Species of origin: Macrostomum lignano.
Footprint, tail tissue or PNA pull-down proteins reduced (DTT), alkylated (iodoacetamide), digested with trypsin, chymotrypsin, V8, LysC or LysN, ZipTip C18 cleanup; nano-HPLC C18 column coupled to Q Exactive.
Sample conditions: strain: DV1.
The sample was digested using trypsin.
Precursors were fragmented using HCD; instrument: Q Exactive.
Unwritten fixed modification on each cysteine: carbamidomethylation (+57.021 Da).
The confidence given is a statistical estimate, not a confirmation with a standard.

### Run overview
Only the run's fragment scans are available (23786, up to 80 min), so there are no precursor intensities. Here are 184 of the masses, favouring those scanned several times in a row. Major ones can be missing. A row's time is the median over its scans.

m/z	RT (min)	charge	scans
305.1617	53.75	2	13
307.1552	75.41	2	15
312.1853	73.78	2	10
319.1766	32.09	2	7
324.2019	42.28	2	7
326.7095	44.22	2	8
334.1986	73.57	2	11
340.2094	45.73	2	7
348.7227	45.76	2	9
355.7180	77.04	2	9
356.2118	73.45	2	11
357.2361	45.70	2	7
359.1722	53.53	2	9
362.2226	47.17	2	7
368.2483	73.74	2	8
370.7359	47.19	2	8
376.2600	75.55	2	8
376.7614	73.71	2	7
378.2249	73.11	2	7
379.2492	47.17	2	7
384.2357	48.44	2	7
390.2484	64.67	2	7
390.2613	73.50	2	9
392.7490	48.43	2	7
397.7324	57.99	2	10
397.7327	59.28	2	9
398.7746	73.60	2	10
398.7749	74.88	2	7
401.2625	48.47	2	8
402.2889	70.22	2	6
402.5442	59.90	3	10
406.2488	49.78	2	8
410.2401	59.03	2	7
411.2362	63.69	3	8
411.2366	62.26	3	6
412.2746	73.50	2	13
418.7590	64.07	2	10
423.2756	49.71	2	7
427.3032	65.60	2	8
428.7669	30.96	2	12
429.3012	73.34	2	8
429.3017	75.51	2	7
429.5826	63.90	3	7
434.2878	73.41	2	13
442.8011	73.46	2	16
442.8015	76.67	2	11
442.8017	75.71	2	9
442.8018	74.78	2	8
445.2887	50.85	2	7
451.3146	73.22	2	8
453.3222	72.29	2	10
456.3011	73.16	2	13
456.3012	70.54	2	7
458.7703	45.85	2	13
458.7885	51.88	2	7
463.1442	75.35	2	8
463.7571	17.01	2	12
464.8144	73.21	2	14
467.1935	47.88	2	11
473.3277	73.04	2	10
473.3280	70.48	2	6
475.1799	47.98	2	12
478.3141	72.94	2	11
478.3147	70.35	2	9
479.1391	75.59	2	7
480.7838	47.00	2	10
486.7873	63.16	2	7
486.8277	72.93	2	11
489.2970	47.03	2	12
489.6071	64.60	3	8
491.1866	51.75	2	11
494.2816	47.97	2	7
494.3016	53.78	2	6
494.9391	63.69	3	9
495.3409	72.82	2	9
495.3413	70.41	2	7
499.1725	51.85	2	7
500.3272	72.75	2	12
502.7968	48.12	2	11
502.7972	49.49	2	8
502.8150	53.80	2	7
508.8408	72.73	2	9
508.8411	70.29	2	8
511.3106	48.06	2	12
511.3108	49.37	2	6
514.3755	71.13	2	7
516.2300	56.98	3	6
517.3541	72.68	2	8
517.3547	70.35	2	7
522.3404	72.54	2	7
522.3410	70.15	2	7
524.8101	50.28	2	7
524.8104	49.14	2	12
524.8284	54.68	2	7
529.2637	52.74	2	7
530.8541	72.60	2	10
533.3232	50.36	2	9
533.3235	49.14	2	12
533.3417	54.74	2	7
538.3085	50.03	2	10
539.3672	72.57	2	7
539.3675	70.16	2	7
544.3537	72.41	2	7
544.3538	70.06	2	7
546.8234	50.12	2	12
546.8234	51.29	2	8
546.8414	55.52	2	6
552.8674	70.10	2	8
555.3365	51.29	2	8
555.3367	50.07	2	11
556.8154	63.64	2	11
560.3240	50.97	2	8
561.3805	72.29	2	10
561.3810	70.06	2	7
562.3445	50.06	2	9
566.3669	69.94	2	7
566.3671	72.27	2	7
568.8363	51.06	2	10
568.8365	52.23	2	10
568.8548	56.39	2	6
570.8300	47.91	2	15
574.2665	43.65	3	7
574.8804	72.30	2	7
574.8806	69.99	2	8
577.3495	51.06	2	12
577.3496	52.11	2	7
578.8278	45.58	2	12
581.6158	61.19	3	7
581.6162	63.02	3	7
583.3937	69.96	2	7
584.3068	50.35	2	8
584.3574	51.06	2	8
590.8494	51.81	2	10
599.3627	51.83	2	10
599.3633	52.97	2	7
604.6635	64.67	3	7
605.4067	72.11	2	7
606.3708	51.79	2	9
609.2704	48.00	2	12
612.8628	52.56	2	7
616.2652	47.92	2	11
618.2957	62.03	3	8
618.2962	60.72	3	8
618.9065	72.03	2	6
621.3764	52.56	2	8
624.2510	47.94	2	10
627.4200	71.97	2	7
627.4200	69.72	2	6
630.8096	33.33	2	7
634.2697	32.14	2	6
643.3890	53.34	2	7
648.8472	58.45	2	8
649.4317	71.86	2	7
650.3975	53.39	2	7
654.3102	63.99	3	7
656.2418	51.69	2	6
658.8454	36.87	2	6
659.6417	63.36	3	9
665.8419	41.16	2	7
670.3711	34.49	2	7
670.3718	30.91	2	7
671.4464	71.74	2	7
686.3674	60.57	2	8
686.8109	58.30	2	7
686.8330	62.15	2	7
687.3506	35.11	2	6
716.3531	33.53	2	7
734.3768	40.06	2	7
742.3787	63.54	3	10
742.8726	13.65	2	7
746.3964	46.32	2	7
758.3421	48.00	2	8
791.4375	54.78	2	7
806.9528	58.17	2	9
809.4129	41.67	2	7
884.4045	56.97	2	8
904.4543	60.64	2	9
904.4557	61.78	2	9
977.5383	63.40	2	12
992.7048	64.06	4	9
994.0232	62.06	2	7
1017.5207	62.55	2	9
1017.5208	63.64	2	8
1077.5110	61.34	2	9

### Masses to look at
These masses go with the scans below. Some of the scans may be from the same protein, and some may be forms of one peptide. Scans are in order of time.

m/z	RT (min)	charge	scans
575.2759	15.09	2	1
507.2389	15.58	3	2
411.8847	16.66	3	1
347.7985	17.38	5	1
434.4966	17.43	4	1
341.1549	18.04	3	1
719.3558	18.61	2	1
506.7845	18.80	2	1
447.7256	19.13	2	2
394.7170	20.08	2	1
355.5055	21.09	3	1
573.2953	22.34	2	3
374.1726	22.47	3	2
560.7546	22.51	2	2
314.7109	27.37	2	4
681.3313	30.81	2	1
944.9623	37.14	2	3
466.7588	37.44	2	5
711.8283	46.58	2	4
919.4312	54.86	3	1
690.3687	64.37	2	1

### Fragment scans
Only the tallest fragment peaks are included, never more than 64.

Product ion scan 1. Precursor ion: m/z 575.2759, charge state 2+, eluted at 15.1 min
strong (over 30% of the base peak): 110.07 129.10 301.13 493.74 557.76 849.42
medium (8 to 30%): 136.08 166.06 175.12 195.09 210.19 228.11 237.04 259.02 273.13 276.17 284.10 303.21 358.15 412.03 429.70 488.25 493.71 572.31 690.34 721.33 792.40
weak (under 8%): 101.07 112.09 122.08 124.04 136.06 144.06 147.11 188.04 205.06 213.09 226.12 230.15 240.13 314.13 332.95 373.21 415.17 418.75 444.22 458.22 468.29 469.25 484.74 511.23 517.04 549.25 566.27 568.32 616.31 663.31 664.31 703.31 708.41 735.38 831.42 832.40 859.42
Fragment ions: 110.07 [H immonium], 112.09 [R-NH3 immonium], 129.10 [y1-H2O], 136.08 [Y immonium], 147.11 [y1], 195.09 [internal-HG], 213.09 [internal-PD], 273.13 [a2], 301.13 [b2], 303.21 [y2], 358.15 [b3], 415.17 [b4], 484.74 [y9-H2O++], 493.71 [b9-NH3++], 493.74 [y9++], 566.27 [precursor-H2O++], 572.31 [y5], 735.38 [y6], 792.40 [y7], 831.42 [y8-H2O], 832.40 [y8-NH3], 849.42 [y8]
Plausible peptides:
1. YHGGYGPDRK: 99%
From: Arginine kinase (BOX15_Mlig012848g1, A0A267GWT9)
Likely interfering peptide: AGYDKQPDTR (2+), giving 175.12 [y1], 276.17 [y2], 488.25 [y4], 616.31 [y5], 663.31 [b6], 859.42 [y7]

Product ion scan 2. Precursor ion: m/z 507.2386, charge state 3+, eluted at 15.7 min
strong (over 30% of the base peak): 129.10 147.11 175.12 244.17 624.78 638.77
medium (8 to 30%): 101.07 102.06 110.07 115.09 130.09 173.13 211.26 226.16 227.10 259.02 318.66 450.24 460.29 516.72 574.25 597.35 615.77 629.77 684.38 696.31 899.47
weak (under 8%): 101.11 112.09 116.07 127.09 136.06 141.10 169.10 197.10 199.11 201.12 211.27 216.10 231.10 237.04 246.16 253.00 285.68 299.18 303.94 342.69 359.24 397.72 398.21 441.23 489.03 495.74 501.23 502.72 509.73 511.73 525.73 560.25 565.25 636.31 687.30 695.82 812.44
Fragment ions: no assignments
Plausible peptides: no confident match
Part of the spectrum fits: ISQSHTIAR (2+), giving 175.12 [y1], 201.12 [b2], 246.16 [y2], 359.24 [y3], 460.29 [y4], 597.35 [y5], 684.38 [y6], 812.44 [y7], 899.47 [y8]

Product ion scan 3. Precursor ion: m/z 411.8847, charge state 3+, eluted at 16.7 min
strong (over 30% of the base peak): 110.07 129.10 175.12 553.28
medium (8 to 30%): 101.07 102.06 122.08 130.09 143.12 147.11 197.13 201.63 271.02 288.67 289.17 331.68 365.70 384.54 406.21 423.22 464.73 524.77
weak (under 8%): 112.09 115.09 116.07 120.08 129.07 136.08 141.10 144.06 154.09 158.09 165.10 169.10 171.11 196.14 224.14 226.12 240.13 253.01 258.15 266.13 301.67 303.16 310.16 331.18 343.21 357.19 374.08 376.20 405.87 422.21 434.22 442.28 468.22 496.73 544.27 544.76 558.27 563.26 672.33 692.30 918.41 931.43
Fragment ions: 101.07 [Q immonium], 102.06 [E immonium], 112.09 [R-NH3 immonium], 141.10 [b3-H2O++], 158.09 [y1-NH3], 169.10 [b2-NH3], 175.12 [y1], 240.13 [internal-GLS-H2O], 258.15 [internal-GLS], 406.21 [precursor-NH3+++], 434.22 [y3], 468.22 [y7++], 524.77 [y8++], 544.27 [y9-H2O++], 544.76 [y9-NH3++], 553.28 [y9++], 563.26 [y4], 692.30 [y5], 918.41 [y7-NH3]
Plausible peptides:
1. KGLSREEMQR: 99%
From: Heterogeneous nuclear ribonucleoprotein A1 (A0A1I8G5D6)

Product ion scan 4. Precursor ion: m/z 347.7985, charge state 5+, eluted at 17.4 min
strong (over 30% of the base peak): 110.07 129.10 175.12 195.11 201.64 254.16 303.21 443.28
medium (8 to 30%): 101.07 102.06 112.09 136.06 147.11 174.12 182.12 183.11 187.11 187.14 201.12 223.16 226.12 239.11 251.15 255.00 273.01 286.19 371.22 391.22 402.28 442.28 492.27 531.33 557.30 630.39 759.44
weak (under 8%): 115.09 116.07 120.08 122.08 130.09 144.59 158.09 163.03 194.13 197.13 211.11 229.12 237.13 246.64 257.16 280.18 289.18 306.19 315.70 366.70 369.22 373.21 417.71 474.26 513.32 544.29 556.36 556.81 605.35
Fragment ions: 101.07 [Q immonium], 102.06 [E immonium], 110.07 [H immonium], 112.09 [R-NH3 immonium], 158.09 [y1-NH3], 175.12 [y1], 187.11 [b3-H2O++], 201.12 [internal-EV-CO], 201.64 [y3++], 211.11 [internal-EV-H2O], 229.12 [internal-EV], 237.13 [b2-NH3], 239.11 [internal-HT], 246.64 [b4++], 254.16 [b2], 257.16 [y4-H2O++], 286.19 [y2-NH3], 303.21 [y2], 315.70 [y5++], 371.22 [y6-H2O++], 373.21 [b3-H2O], 391.22 [b3], 402.28 [y3], 474.26 [b4-H2O], 492.27 [b4], 513.32 [y4-H2O], 531.33 [y4], 544.29 [b9-H2O++], 556.81 [y9-H2O++], 557.30 [y9-NH3++], 605.35 [b5], 630.39 [y5], 759.44 [y6]
Plausible peptides:
1. RPHTIQDKEVEVKR: 99%
From: Heterogeneous nuclear ribonucleoprotein A1 (A0A1I8G5D6)

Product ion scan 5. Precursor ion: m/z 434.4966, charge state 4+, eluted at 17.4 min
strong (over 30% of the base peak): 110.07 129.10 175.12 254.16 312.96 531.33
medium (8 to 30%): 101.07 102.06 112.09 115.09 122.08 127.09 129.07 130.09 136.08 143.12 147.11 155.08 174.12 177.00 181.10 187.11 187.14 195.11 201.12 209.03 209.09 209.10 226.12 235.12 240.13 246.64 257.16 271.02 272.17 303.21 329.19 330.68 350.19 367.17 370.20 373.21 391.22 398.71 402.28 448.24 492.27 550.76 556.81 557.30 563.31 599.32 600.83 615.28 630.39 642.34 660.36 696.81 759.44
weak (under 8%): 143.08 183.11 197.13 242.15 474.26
The same neutral mass as scan 4, at another charge and at about the same time. Shared peaks include that scan's b4, b4++, y1, y2, y3, y4, y5 and y6.
Fragment ions: 101.07 [Q immonium], 102.06 [E immonium], 110.07 [H immonium], 112.09 [R-NH3 immonium], 175.12 [y1], 187.11 [b3-H2O++], 246.64 [b4++], 254.16 [b2], 257.16 [y4-H2O++], 303.21 [y2], 373.21 [b3-H2O], 391.22 [b3], 402.28 [y3], 474.26 [b4-H2O], 492.27 [b4], 531.33 [y4], 556.81 [y9-H2O++], 557.30 [y9-NH3++], 630.39 [y5], 759.44 [y6]
Plausible peptides:
1. RPHTIQDKEVEVKR: 99%
From: Heterogeneous nuclear ribonucleoprotein A1 (A0A1I8G5D6)

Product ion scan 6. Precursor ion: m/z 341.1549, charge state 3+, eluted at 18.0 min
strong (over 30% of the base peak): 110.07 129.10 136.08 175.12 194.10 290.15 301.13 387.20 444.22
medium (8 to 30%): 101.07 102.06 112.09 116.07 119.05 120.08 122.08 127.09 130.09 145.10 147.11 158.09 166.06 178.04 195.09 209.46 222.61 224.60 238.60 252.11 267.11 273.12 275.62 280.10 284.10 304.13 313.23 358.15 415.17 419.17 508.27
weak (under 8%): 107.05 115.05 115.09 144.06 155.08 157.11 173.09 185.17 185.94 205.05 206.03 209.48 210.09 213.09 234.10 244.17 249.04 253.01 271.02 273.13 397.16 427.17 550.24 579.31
Relative to scan 1, the neutral mass is about 128.09 Da lighter. Recurring here: that scan's b2, b3 and b4. Moved by the same mass: scan 1's y2 to 175.12 (y1 here), y5 to 444.22 (y4 here).
Fragment ions: 110.07 [H immonium], 112.09 [R-NH3 immonium], 115.05 [internal-GG], 127.09 [internal-GP-CO], 136.08 [Y immonium], 155.08 [internal-GP], 157.11 [y1-H2O], 158.09 [y1-NH3], 175.12 [y1], 194.10 [y3++], 195.09 [internal-HG], 213.09 [internal-PD], 222.61 [y4++], 252.11 [internal-HGG], 273.12 [y2-NH3], 273.13 [a2], 290.15 [y2], 301.13 [b2], 358.15 [b3], 387.20 [y3], 397.16 [b4-H2O], 415.17 [b4], 444.22 [y4]
Plausible peptides:
1. YHGGYGPDR: 99%
From: Arginine kinase (BOX15_Mlig012848g1, A0A267GWT9)

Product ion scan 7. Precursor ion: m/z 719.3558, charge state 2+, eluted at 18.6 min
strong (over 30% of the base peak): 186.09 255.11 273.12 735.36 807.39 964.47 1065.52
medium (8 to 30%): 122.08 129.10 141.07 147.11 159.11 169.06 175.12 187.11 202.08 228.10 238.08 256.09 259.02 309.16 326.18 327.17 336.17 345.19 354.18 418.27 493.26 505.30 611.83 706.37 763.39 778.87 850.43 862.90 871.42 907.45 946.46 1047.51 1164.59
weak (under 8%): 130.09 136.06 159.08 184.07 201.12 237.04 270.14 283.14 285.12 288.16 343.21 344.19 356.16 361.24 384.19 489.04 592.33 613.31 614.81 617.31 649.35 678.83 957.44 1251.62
Fragment ions: 129.10 [y1-H2O], 130.09 [y1-NH3], 141.07 [internal-TG-H2O], 147.11 [y1], 159.08 [internal-TG], 159.11 [internal-SV-CO], 169.06 [b2-NH3], 184.07 [internal-NS-H2O], 186.09 [b2], 187.11 [internal-SV], 201.12 [internal-VT], 202.08 [internal-NS], 255.11 [b3-H2O], 256.09 [b3-NH3], 270.14 [internal-SVT-H2O], 273.12 [b3], 288.16 [internal-SVT], 354.18 [b4-H2O], 361.24 [y3], 418.27 [y4], 505.30 [y5], 592.33 [y6], 617.31 [y15-H2O++], 649.35 [y7], 706.37 [y8], 763.39 [y9], 850.43 [y10], 907.45 [y11], 946.46 [y12-H2O], 964.47 [y12], 1047.51 [y13-H2O], 1065.52 [y13], 1164.59 [y14], 1251.62 [y15]
Plausible peptides:
1. ANSVTGGSGGGSSGTIK at M+1: 99%
From: Cleavage and polyadenylation specificity factor subunit 6 (BOX15_Mlig004238g1, A0A267E667)

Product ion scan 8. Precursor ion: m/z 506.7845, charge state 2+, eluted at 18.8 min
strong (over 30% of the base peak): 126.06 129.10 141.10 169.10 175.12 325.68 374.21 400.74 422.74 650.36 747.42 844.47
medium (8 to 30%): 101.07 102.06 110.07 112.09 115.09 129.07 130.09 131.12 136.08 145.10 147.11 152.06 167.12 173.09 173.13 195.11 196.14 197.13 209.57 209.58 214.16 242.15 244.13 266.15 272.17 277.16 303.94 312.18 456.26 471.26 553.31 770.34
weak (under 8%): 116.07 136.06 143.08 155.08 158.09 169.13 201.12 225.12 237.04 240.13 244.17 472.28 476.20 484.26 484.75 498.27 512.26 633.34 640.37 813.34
Fragment ions: 112.09 [R-NH3 immonium], 141.10 [a2], 158.09 [y1-NH3], 167.12 [internal-PP-CO], 169.10 [b2], 175.12 [y1], 195.11 [internal-PP], 266.15 [b3], 277.16 [y5++], 325.68 [y6++], 374.21 [y7++], 422.74 [y8++], 456.26 [y4], 471.26 [y9++], 498.27 [precursor-NH3++], 553.31 [y5], 633.34 [y6-NH3], 650.36 [y6], 747.42 [y7], 844.47 [y8]
Plausible peptides:
1. APPPPPPPSR: 99%
From: WH1 domain-containing protein (A0A1I8HD09)

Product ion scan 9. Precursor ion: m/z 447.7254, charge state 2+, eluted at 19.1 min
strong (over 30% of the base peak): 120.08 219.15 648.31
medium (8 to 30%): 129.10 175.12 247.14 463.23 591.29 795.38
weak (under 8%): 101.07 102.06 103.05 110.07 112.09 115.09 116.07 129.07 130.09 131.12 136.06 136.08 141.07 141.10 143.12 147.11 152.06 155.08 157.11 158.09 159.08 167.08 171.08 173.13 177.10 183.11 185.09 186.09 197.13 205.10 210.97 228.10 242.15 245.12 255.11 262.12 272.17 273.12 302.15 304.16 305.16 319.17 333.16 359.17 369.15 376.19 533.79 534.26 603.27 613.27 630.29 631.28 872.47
Fragment ions: 101.07 [internal-GA-CO], 112.09 [R-NH3 immonium], 120.08 [F immonium], 129.07 [internal-GA], 141.07 [internal-AS-H2O], 157.11 [y1-H2O], 158.09 [y1-NH3], 159.08 [internal-AS], 175.12 [y1], 177.10 [internal-FG-CO], 186.09 [internal-GGA], 205.10 [internal-FG], 219.15 [a2], 245.12 [y2-NH3], 247.14 [b2], 262.12 [internal-FGG], 273.12 [internal-GGAS], 302.15 [y3-NH3], 304.16 [b3], 319.17 [y3], 333.16 [internal-FGGA], 359.17 [y4-NH3], 376.19 [y4], 463.23 [y5], 534.26 [y6], 591.29 [y7], 630.29 [y8-H2O], 631.28 [y8-NH3], 648.31 [y8], 795.38 [y9]
Plausible peptides:
1. VFGGASGGSR: 99%
From: Heterogeneous nuclear ribonucleoprotein A1 (A0A1I8G5D6)

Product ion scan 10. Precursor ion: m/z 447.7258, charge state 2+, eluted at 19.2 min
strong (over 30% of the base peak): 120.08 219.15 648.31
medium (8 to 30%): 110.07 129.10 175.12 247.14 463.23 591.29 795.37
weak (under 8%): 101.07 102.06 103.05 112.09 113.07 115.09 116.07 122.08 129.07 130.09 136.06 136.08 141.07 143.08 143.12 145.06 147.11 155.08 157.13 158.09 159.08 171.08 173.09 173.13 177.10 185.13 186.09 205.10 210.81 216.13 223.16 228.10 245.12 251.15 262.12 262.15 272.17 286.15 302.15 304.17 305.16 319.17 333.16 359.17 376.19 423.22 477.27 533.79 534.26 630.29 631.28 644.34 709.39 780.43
Same precursor as scan 9 and at about the same time. Recurring here: that scan's y1, y3, y4, y5, y6, y7, y8 and y9.
Fragment ions: 101.07 [internal-GA-CO], 112.09 [R-NH3 immonium], 120.08 [F immonium], 129.07 [internal-GA], 141.07 [internal-AS-H2O], 145.06 [internal-SG], 158.09 [y1-NH3], 159.08 [internal-AS], 175.12 [y1], 177.10 [internal-FG-CO], 186.09 [internal-GGA], 205.10 [internal-FG], 219.15 [a2], 245.12 [y2-NH3], 247.14 [b2], 262.12 [internal-FGG], 262.15 [y2], 302.15 [y3-NH3], 304.17 [b3], 319.17 [y3], 333.16 [internal-FGGA], 359.17 [y4-NH3], 376.19 [y4], 463.23 [y5], 534.26 [y6], 591.29 [y7], 630.29 [y8-H2O], 631.28 [y8-NH3], 648.31 [y8], 795.37 [y9]
Plausible peptides:
1. VFGGASGGSR: 99%
From: Heterogeneous nuclear ribonucleoprotein A1 (A0A1I8G5D6)

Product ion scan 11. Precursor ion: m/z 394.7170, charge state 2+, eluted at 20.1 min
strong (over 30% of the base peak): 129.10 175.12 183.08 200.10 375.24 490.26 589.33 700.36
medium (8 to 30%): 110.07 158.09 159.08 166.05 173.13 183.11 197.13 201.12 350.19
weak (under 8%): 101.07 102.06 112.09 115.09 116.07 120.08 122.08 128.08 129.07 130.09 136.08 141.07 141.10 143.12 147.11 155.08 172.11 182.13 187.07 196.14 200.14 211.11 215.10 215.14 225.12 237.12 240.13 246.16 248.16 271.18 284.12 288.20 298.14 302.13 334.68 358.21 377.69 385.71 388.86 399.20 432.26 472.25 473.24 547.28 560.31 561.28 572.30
Fragment ions: 101.07 [Q immonium], 112.09 [R-NH3 immonium], 158.09 [y1-NH3], 172.11 [a2], 173.13 [internal-SI-CO], 175.12 [y1], 183.08 [b2-NH3], 183.11 [internal-SI-H2O], 200.10 [b2], 201.12 [internal-SI], 215.10 [internal-VD], 237.12 [y4-NH3++], 271.18 [a3], 284.12 [internal-VDS-H2O], 288.20 [y2], 302.13 [internal-VDS], 350.19 [y6-H2O++], 358.21 [y3-NH3], 375.24 [y3], 385.71 [precursor-H2O++], 472.25 [y4-H2O], 473.24 [y4-NH3], 490.26 [y4], 572.30 [y5-NH3], 589.33 [y5], 700.36 [y6-NH3]
Plausible peptides:
1. AQVDSIR: 99%
From: Transcription factor BTF3 (BOX15_Mlig006052g2, A0A267EHA7)

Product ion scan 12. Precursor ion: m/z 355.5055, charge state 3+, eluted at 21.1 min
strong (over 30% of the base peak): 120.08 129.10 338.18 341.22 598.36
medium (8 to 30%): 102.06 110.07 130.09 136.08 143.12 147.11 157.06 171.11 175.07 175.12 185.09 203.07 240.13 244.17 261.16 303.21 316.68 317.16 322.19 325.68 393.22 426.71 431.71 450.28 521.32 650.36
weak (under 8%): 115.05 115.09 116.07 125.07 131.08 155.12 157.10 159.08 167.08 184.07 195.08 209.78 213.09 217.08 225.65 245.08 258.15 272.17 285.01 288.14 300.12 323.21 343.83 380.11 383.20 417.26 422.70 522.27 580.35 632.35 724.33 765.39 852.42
Fragment ions: 102.06 [E immonium], 120.08 [F immonium], 129.10 [y1-H2O], 130.09 [y1-NH3], 147.11 [y1], 185.09 [a2], 195.08 [b2-H2O], 213.09 [b2], 225.65 [y3++], 261.16 [y4++], 300.12 [b3], 303.21 [y2], 316.68 [y5-H2O++], 317.16 [y8+++], 325.68 [y5++], 383.20 [y6++], 426.71 [y7++], 450.28 [y3], 521.32 [y4], 632.35 [y5-H2O], 650.36 [y5], 765.39 [y6], 852.42 [y7]
Plausible peptides:
1. DPSDEAFRK: 99%
From: Heterogeneous nuclear ribonucleoprotein A1 (A0A1I8G5D6)

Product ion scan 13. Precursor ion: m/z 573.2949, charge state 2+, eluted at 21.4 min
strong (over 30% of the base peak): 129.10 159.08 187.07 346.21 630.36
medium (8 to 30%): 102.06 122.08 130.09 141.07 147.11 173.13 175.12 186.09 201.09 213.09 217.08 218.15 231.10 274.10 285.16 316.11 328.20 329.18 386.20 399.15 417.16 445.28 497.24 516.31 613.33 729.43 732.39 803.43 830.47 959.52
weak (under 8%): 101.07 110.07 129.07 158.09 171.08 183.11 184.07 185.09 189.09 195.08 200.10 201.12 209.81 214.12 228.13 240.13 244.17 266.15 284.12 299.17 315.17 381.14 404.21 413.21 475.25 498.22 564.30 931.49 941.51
Fragment ions: 101.07 [Q immonium], 102.06 [E immonium], 129.10 [y1-H2O], 130.09 [y1-NH3], 147.11 [y1], 158.09 [internal-NA-CO], 159.08 [a2], 186.09 [internal-NA], 187.07 [b2], 200.10 [internal-QA], 201.09 [internal-AE], 201.12 [y2-NH3], 213.09 [internal-ET-H2O], 214.12 [internal-VN], 218.15 [y2], 228.13 [internal-VQ], 231.10 [internal-ET], 285.16 [internal-VNA], 299.17 [internal-AVQ], 315.17 [internal-TVN], 316.11 [b3], 328.20 [y3-H2O], 329.18 [y3-NH3], 346.21 [y3], 386.20 [internal-TVNA], 399.15 [b4-H2O], 413.21 [internal-NAVQ], 417.16 [b4], 445.28 [y4], 498.22 [b5-H2O], 516.31 [y5], 613.33 [y6-NH3], 630.36 [y6], 729.43 [y7], 830.47 [y8], 941.51 [y9-H2O], 959.52 [y9]
Plausible peptides:
1. DAETVNAVQAK: 99%
From: Heterogeneous nuclear ribonucleoprotein A1 (A0A1I8G5D6)
Likely interfering peptide: TDGAASAVAGAEK (2+), giving 217.08 [b2], 274.10 [b3], 404.21 [y4], 475.25 [y5], 732.39 [y8], 803.43 [y9], 931.49 [y11]

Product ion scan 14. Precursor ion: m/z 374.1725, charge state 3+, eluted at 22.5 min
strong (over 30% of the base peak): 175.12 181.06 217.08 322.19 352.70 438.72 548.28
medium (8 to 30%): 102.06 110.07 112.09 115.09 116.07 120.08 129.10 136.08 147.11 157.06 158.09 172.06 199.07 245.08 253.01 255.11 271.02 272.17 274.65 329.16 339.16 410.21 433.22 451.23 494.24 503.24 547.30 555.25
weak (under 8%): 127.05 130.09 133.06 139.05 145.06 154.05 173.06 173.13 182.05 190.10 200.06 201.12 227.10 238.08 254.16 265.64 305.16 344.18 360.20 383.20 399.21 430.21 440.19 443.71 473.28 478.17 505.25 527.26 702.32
Fragment ions: 102.06 [E immonium], 112.09 [R-NH3 immonium], 120.08 [F immonium], 145.06 [internal-GD-CO], 158.09 [y1-NH3], 173.06 [internal-GD], 175.12 [y1], 217.08 [a2], 227.10 [internal-PE], 245.08 [b2], 254.16 [internal-RP], 265.64 [y4-H2O++], 274.65 [y4++], 305.16 [y2-NH3], 322.19 [y2], 329.16 [internal-GDR], 344.18 [y5-NH3++], 352.70 [y5++], 383.20 [internal-RPE], 410.21 [y6++], 430.21 [y7-NH3++], 433.22 [y3-H2O], 438.72 [y7++], 451.23 [y3], 494.24 [y8-H2O++], 503.24 [y8++], 548.28 [y4]
Plausible peptides:
1. DEGDRPEFR: 99%
From: Heterogeneous nuclear ribonucleoprotein A1 (A0A1I8G5D6)

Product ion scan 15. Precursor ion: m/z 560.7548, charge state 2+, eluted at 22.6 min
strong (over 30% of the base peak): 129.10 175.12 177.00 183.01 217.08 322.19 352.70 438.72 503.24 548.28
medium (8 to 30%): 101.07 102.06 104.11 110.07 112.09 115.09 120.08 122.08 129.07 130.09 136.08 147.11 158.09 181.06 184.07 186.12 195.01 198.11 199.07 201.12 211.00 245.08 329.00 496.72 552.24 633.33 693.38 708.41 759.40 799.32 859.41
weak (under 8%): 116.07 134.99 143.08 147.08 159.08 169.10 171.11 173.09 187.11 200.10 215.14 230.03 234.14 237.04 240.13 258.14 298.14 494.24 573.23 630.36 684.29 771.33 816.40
The same neutral mass as scan 14, at another charge and at about the same time. Shared peaks include that scan's b2, y1, y2, y4, y5++, y7++ and y8++.
Fragment ions: 102.06 [E immonium], 112.09 [R-NH3 immonium], 120.08 [F immonium], 158.09 [y1-NH3], 175.12 [y1], 217.08 [a2], 245.08 [b2], 322.19 [y2], 352.70 [y5++], 438.72 [y7++], 494.24 [y8-H2O++], 503.24 [y8++], 548.28 [y4], 552.24 [precursor-NH3++], 573.23 [b5], 771.33 [a7], 799.32 [b7], 859.41 [y7-NH3]
Plausible peptides:
1. DEGDRPEFR: 98%
From: Heterogeneous nuclear ribonucleoprotein A1 (A0A1I8G5D6)

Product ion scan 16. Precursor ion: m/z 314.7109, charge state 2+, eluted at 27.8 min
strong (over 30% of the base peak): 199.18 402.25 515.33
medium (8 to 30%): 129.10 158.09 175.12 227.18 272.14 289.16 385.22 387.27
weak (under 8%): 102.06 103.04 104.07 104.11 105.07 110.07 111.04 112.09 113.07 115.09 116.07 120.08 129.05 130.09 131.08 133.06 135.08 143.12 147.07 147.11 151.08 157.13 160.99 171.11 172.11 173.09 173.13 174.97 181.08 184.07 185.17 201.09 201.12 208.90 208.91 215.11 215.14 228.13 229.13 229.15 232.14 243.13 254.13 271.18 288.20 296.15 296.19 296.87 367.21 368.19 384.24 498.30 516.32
Fragment ions: no assignments
Plausible peptides: unidentified

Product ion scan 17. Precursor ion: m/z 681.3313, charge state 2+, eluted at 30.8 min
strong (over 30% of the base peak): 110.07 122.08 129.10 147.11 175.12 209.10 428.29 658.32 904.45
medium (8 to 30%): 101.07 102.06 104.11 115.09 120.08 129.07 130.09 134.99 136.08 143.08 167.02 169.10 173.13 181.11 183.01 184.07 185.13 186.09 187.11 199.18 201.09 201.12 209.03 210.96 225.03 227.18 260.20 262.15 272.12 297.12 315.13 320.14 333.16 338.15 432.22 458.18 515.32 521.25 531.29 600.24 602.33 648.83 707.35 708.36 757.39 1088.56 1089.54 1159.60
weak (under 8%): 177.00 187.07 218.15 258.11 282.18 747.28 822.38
Fragment ions: no assignments
Plausible peptides: unidentified
Part of the spectrum fits: HAEFDM[Oxidation]VSPALK (2+), giving 147.11 [y1], 209.10 [b2], 260.20 [y2], 338.15 [b3], 428.29 [y4], 515.32 [y5], 600.24 [b5], 747.28 [b6]

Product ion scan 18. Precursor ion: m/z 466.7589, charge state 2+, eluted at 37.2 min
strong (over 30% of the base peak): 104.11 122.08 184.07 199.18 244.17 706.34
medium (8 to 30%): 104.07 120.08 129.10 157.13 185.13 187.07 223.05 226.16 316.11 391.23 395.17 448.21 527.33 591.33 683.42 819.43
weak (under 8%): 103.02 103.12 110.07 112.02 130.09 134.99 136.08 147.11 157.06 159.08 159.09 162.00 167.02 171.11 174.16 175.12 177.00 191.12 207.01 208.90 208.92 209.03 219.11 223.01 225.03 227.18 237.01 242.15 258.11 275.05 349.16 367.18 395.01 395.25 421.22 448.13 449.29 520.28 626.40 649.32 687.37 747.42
Fragment ions: 120.08 [F immonium], 129.10 [y1-H2O], 130.09 [y1-NH3], 147.11 [y1], 199.18 [a2], 226.16 [y2-H2O], 227.18 [b2], 244.17 [y2], 316.11 [internal-GEE], 391.23 [y3], 520.28 [y4], 649.32 [y5], 706.34 [y6], 819.43 [y7]
Plausible peptides:
1. LLGEEFPK: 99%
From: Arginine kinase (BOX15_Mlig012848g1, A0A267GWT9)
Likely interfering peptide: ALGVGLVM[Oxidation]R (2+), giving 175.12 [y1], 185.13 [b2], 242.15 [b3], 421.22 [y3], 591.33 [y5], 747.42 [y7]

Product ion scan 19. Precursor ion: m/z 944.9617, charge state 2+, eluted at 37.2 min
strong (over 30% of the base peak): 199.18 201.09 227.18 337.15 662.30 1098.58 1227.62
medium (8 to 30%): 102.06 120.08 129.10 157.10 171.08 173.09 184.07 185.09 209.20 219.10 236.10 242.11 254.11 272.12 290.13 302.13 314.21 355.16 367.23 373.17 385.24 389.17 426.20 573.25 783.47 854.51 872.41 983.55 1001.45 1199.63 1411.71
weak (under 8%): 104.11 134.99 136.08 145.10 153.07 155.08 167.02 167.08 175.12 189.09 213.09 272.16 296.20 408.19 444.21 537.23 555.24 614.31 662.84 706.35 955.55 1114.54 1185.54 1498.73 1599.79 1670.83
Fragment ions: no assignments
Plausible peptides: no reliable match

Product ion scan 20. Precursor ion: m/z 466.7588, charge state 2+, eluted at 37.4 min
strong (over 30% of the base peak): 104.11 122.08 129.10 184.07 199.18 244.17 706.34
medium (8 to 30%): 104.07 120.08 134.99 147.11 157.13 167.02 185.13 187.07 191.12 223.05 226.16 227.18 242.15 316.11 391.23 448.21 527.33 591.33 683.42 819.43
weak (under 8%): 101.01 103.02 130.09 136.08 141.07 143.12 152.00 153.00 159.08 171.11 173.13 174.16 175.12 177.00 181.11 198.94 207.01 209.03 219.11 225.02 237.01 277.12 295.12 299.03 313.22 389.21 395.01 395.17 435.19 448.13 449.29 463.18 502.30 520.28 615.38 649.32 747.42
The same precursor as scan 18 and at about the same time. Shared peaks include scan 18's b2, y1, y2, y3, y4, y5, y6 and y7.
Fragment ions: 120.08 [F immonium], 129.10 [y1-H2O], 130.09 [y1-NH3], 147.11 [y1], 199.18 [a2], 226.16 [y2-H2O], 227.18 [b2], 244.17 [y2], 316.11 [internal-GEE], 391.23 [y3], 463.18 [internal-GEEF], 520.28 [y4], 649.32 [y5], 706.34 [y6], 819.43 [y7]
Plausible peptides:
1. LLGEEFPK: 99%
From: Arginine kinase (BOX15_Mlig012848g1, A0A267GWT9)

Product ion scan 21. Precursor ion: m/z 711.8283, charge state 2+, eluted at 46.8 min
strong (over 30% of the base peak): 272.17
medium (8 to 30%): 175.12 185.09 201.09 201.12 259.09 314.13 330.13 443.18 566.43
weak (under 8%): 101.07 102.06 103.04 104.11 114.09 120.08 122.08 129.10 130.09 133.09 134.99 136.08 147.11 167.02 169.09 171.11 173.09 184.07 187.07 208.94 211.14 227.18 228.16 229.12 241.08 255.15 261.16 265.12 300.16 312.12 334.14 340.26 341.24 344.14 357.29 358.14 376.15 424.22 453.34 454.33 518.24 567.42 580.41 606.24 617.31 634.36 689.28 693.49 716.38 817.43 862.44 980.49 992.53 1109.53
Fragment ions: 102.06 [E immonium], 136.08 [Y immonium], 173.09 [internal-AE-CO], 175.12 [y1], 185.09 [b2], 201.09 [internal-AE], 201.12 [internal-TV], 241.08 [internal-EE-H2O], 255.15 [y2-NH3], 259.09 [internal-EE], 265.12 [internal-YT], 272.17 [y2], 312.12 [internal-AEE-H2O], 314.13 [b3], 330.13 [internal-AEE], 443.18 [b4], 518.24 [y4], 606.24 [b5], 617.31 [y5], 689.28 [b6-H2O], 716.38 [y6], 817.43 [y7], 980.49 [y8], 1109.53 [y9]
Plausible peptides:
1. [Acetyl]-AAEEYTVVMDPR: 90%
From: Arginine kinase (BOX15_Mlig012848g1, A0A267GWT9)

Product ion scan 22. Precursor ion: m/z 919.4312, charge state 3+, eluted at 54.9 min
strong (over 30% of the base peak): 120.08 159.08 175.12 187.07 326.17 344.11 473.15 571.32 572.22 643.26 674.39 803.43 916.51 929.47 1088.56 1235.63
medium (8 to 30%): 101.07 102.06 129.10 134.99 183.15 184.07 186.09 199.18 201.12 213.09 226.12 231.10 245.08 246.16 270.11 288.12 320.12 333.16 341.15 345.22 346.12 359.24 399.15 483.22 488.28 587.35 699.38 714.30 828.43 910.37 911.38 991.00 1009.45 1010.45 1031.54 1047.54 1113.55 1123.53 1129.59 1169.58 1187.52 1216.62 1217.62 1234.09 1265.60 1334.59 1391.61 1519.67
Fragment ions: 101.07 [Q immonium], 102.06 [E immonium], 120.08 [F immonium], 159.08 [a2], 175.12 [y1], 186.09 [internal-GQ], 187.07 [b2], 213.09 [internal-TE-H2O], 231.10 [internal-TE], 245.08 [internal-ED], 246.16 [y2], 270.11 [b3-H2O], 288.12 [b3], 320.12 [internal-FGD], 333.16 [internal-QFG], 346.12 [internal-TED], 359.24 [y3], 399.15 [b4-H2O], 488.28 [y4], 587.35 [y5], 674.39 [y6], 803.43 [y7], 911.38 [b16-NH3++], 916.51 [y8], 991.00 [y17++], 1031.54 [y9], 1047.54 [y18++], 1088.56 [y10], 1169.58 [y20++], 1187.52 [b10], 1217.62 [y11-H2O], 1234.09 [y21++], 1235.63 [y11], 1334.59 [b11], 1391.61 [b12], 1519.67 [b13]
Plausible peptides:
1. DATEDEIREQFGQFGDIESVEIAR at M+2: 90%
From: Heterogeneous nuclear ribonucleoprotein A1 (A0A1I8G5D6)

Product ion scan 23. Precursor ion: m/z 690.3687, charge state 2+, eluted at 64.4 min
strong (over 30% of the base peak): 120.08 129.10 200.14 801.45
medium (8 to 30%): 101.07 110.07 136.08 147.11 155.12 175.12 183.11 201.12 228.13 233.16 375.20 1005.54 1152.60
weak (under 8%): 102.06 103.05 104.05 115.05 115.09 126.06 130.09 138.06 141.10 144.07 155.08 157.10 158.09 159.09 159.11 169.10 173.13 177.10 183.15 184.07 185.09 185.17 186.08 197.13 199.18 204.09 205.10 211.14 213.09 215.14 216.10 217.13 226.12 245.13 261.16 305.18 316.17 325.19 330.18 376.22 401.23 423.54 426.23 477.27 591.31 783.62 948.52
Fragment ions: 120.08 [F immonium], 129.10 [y1-H2O], 130.09 [y1-NH3], 147.11 [y1], 177.10 [internal-FG-CO], 183.15 [internal-PL-CO], 200.14 [a2], 205.10 [internal-FG], 211.14 [internal-PL], 216.10 [internal-NT], 217.13 [internal-FP-CO], 228.13 [b2], 233.16 [internal-LF-CO], 245.13 [internal-FP], 261.16 [internal-LF], 305.18 [y3], 325.19 [internal-PLN], 375.20 [b3], 376.22 [y4], 401.23 [y8++], 426.23 [internal-PLNT], 477.27 [y5], 591.31 [y6], 801.45 [y8], 948.52 [y9], 1005.54 [y10], 1152.60 [y11]
Plausible peptides:
1. NLFGFPLNTAGTK: 99%
From: Arginine kinase (BOX15_Mlig012848g1, A0A267GWT9)

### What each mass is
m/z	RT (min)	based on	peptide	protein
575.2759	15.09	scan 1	YHGGYGPDRK	Arginine kinase (A0A267GWT9)
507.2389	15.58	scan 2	no label	-
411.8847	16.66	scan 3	KGLSREEMQR	Heterogeneous nuclear ribonucleoprotein A1 (A0A1I8G5D6)
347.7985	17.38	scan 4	RPHTIQDKEVEVKR	Heterogeneous nuclear ribonucleoprotein A1 (A0A1I8G5D6)
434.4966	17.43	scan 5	RPHTIQDKEVEVKR	Heterogeneous nuclear ribonucleoprotein A1 (A0A1I8G5D6)
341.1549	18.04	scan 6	YHGGYGPDR	Arginine kinase (A0A267GWT9)
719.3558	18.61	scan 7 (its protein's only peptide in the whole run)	ANSVTGGSGGGSSGTIK at M+1	Cleavage and polyadenylation specificity factor subunit 6 (A0A267E667) (rests on one peptide)
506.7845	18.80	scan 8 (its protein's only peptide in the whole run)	APPPPPPPSR	WH1 domain-containing protein (A0A1I8HD09) (rests on one peptide)
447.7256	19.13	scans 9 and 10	VFGGASGGSR	Heterogeneous nuclear ribonucleoprotein A1 (A0A1I8G5D6)
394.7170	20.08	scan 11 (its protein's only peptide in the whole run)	AQVDSIR	Transcription factor BTF3 (A0A267EHA7) (rests on one peptide)
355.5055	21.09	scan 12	DPSDEAFRK	Heterogeneous nuclear ribonucleoprotein A1 (A0A1I8G5D6)
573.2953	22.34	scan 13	DAETVNAVQAK	Heterogeneous nuclear ribonucleoprotein A1 (A0A1I8G5D6)
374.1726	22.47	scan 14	DEGDRPEFR	Heterogeneous nuclear ribonucleoprotein A1 (A0A1I8G5D6)
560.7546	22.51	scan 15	DEGDRPEFR	Heterogeneous nuclear ribonucleoprotein A1 (A0A1I8G5D6)
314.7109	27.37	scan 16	no label	-
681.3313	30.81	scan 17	no label	-
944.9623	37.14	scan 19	no label	-
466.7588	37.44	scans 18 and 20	LLGEEFPK	Arginine kinase (A0A267GWT9)
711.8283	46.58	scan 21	[Acetyl]-AAEEYTVVMDPR	Arginine kinase (A0A267GWT9)
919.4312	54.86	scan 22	DATEDEIREQFGQFGDIESVEIAR at M+2	Heterogeneous nuclear ribonucleoprotein A1 (A0A1I8G5D6)
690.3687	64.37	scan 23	NLFGFPLNTAGTK	Arginine kinase (A0A267GWT9)

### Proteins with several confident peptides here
- Scans 1, 6, 18, 20, 21 and 23: 5 peptides of Arginine kinase (BOX15_Mlig012848g1, A0A267GWT9). These scans cover residues 2-21, 93-102 and 132-144 of its 367 residues.
- Scans 3, 4, 5, 9, 10, 12, 13, 14, 15 and 22: 7 peptides of Heterogeneous nuclear ribonucleoprotein A1 (A0A1I8G5D6). These scans cover residues 375-384, 392-400, 449-473, 478-486, 500-523 and 564-573 of its 651 residues.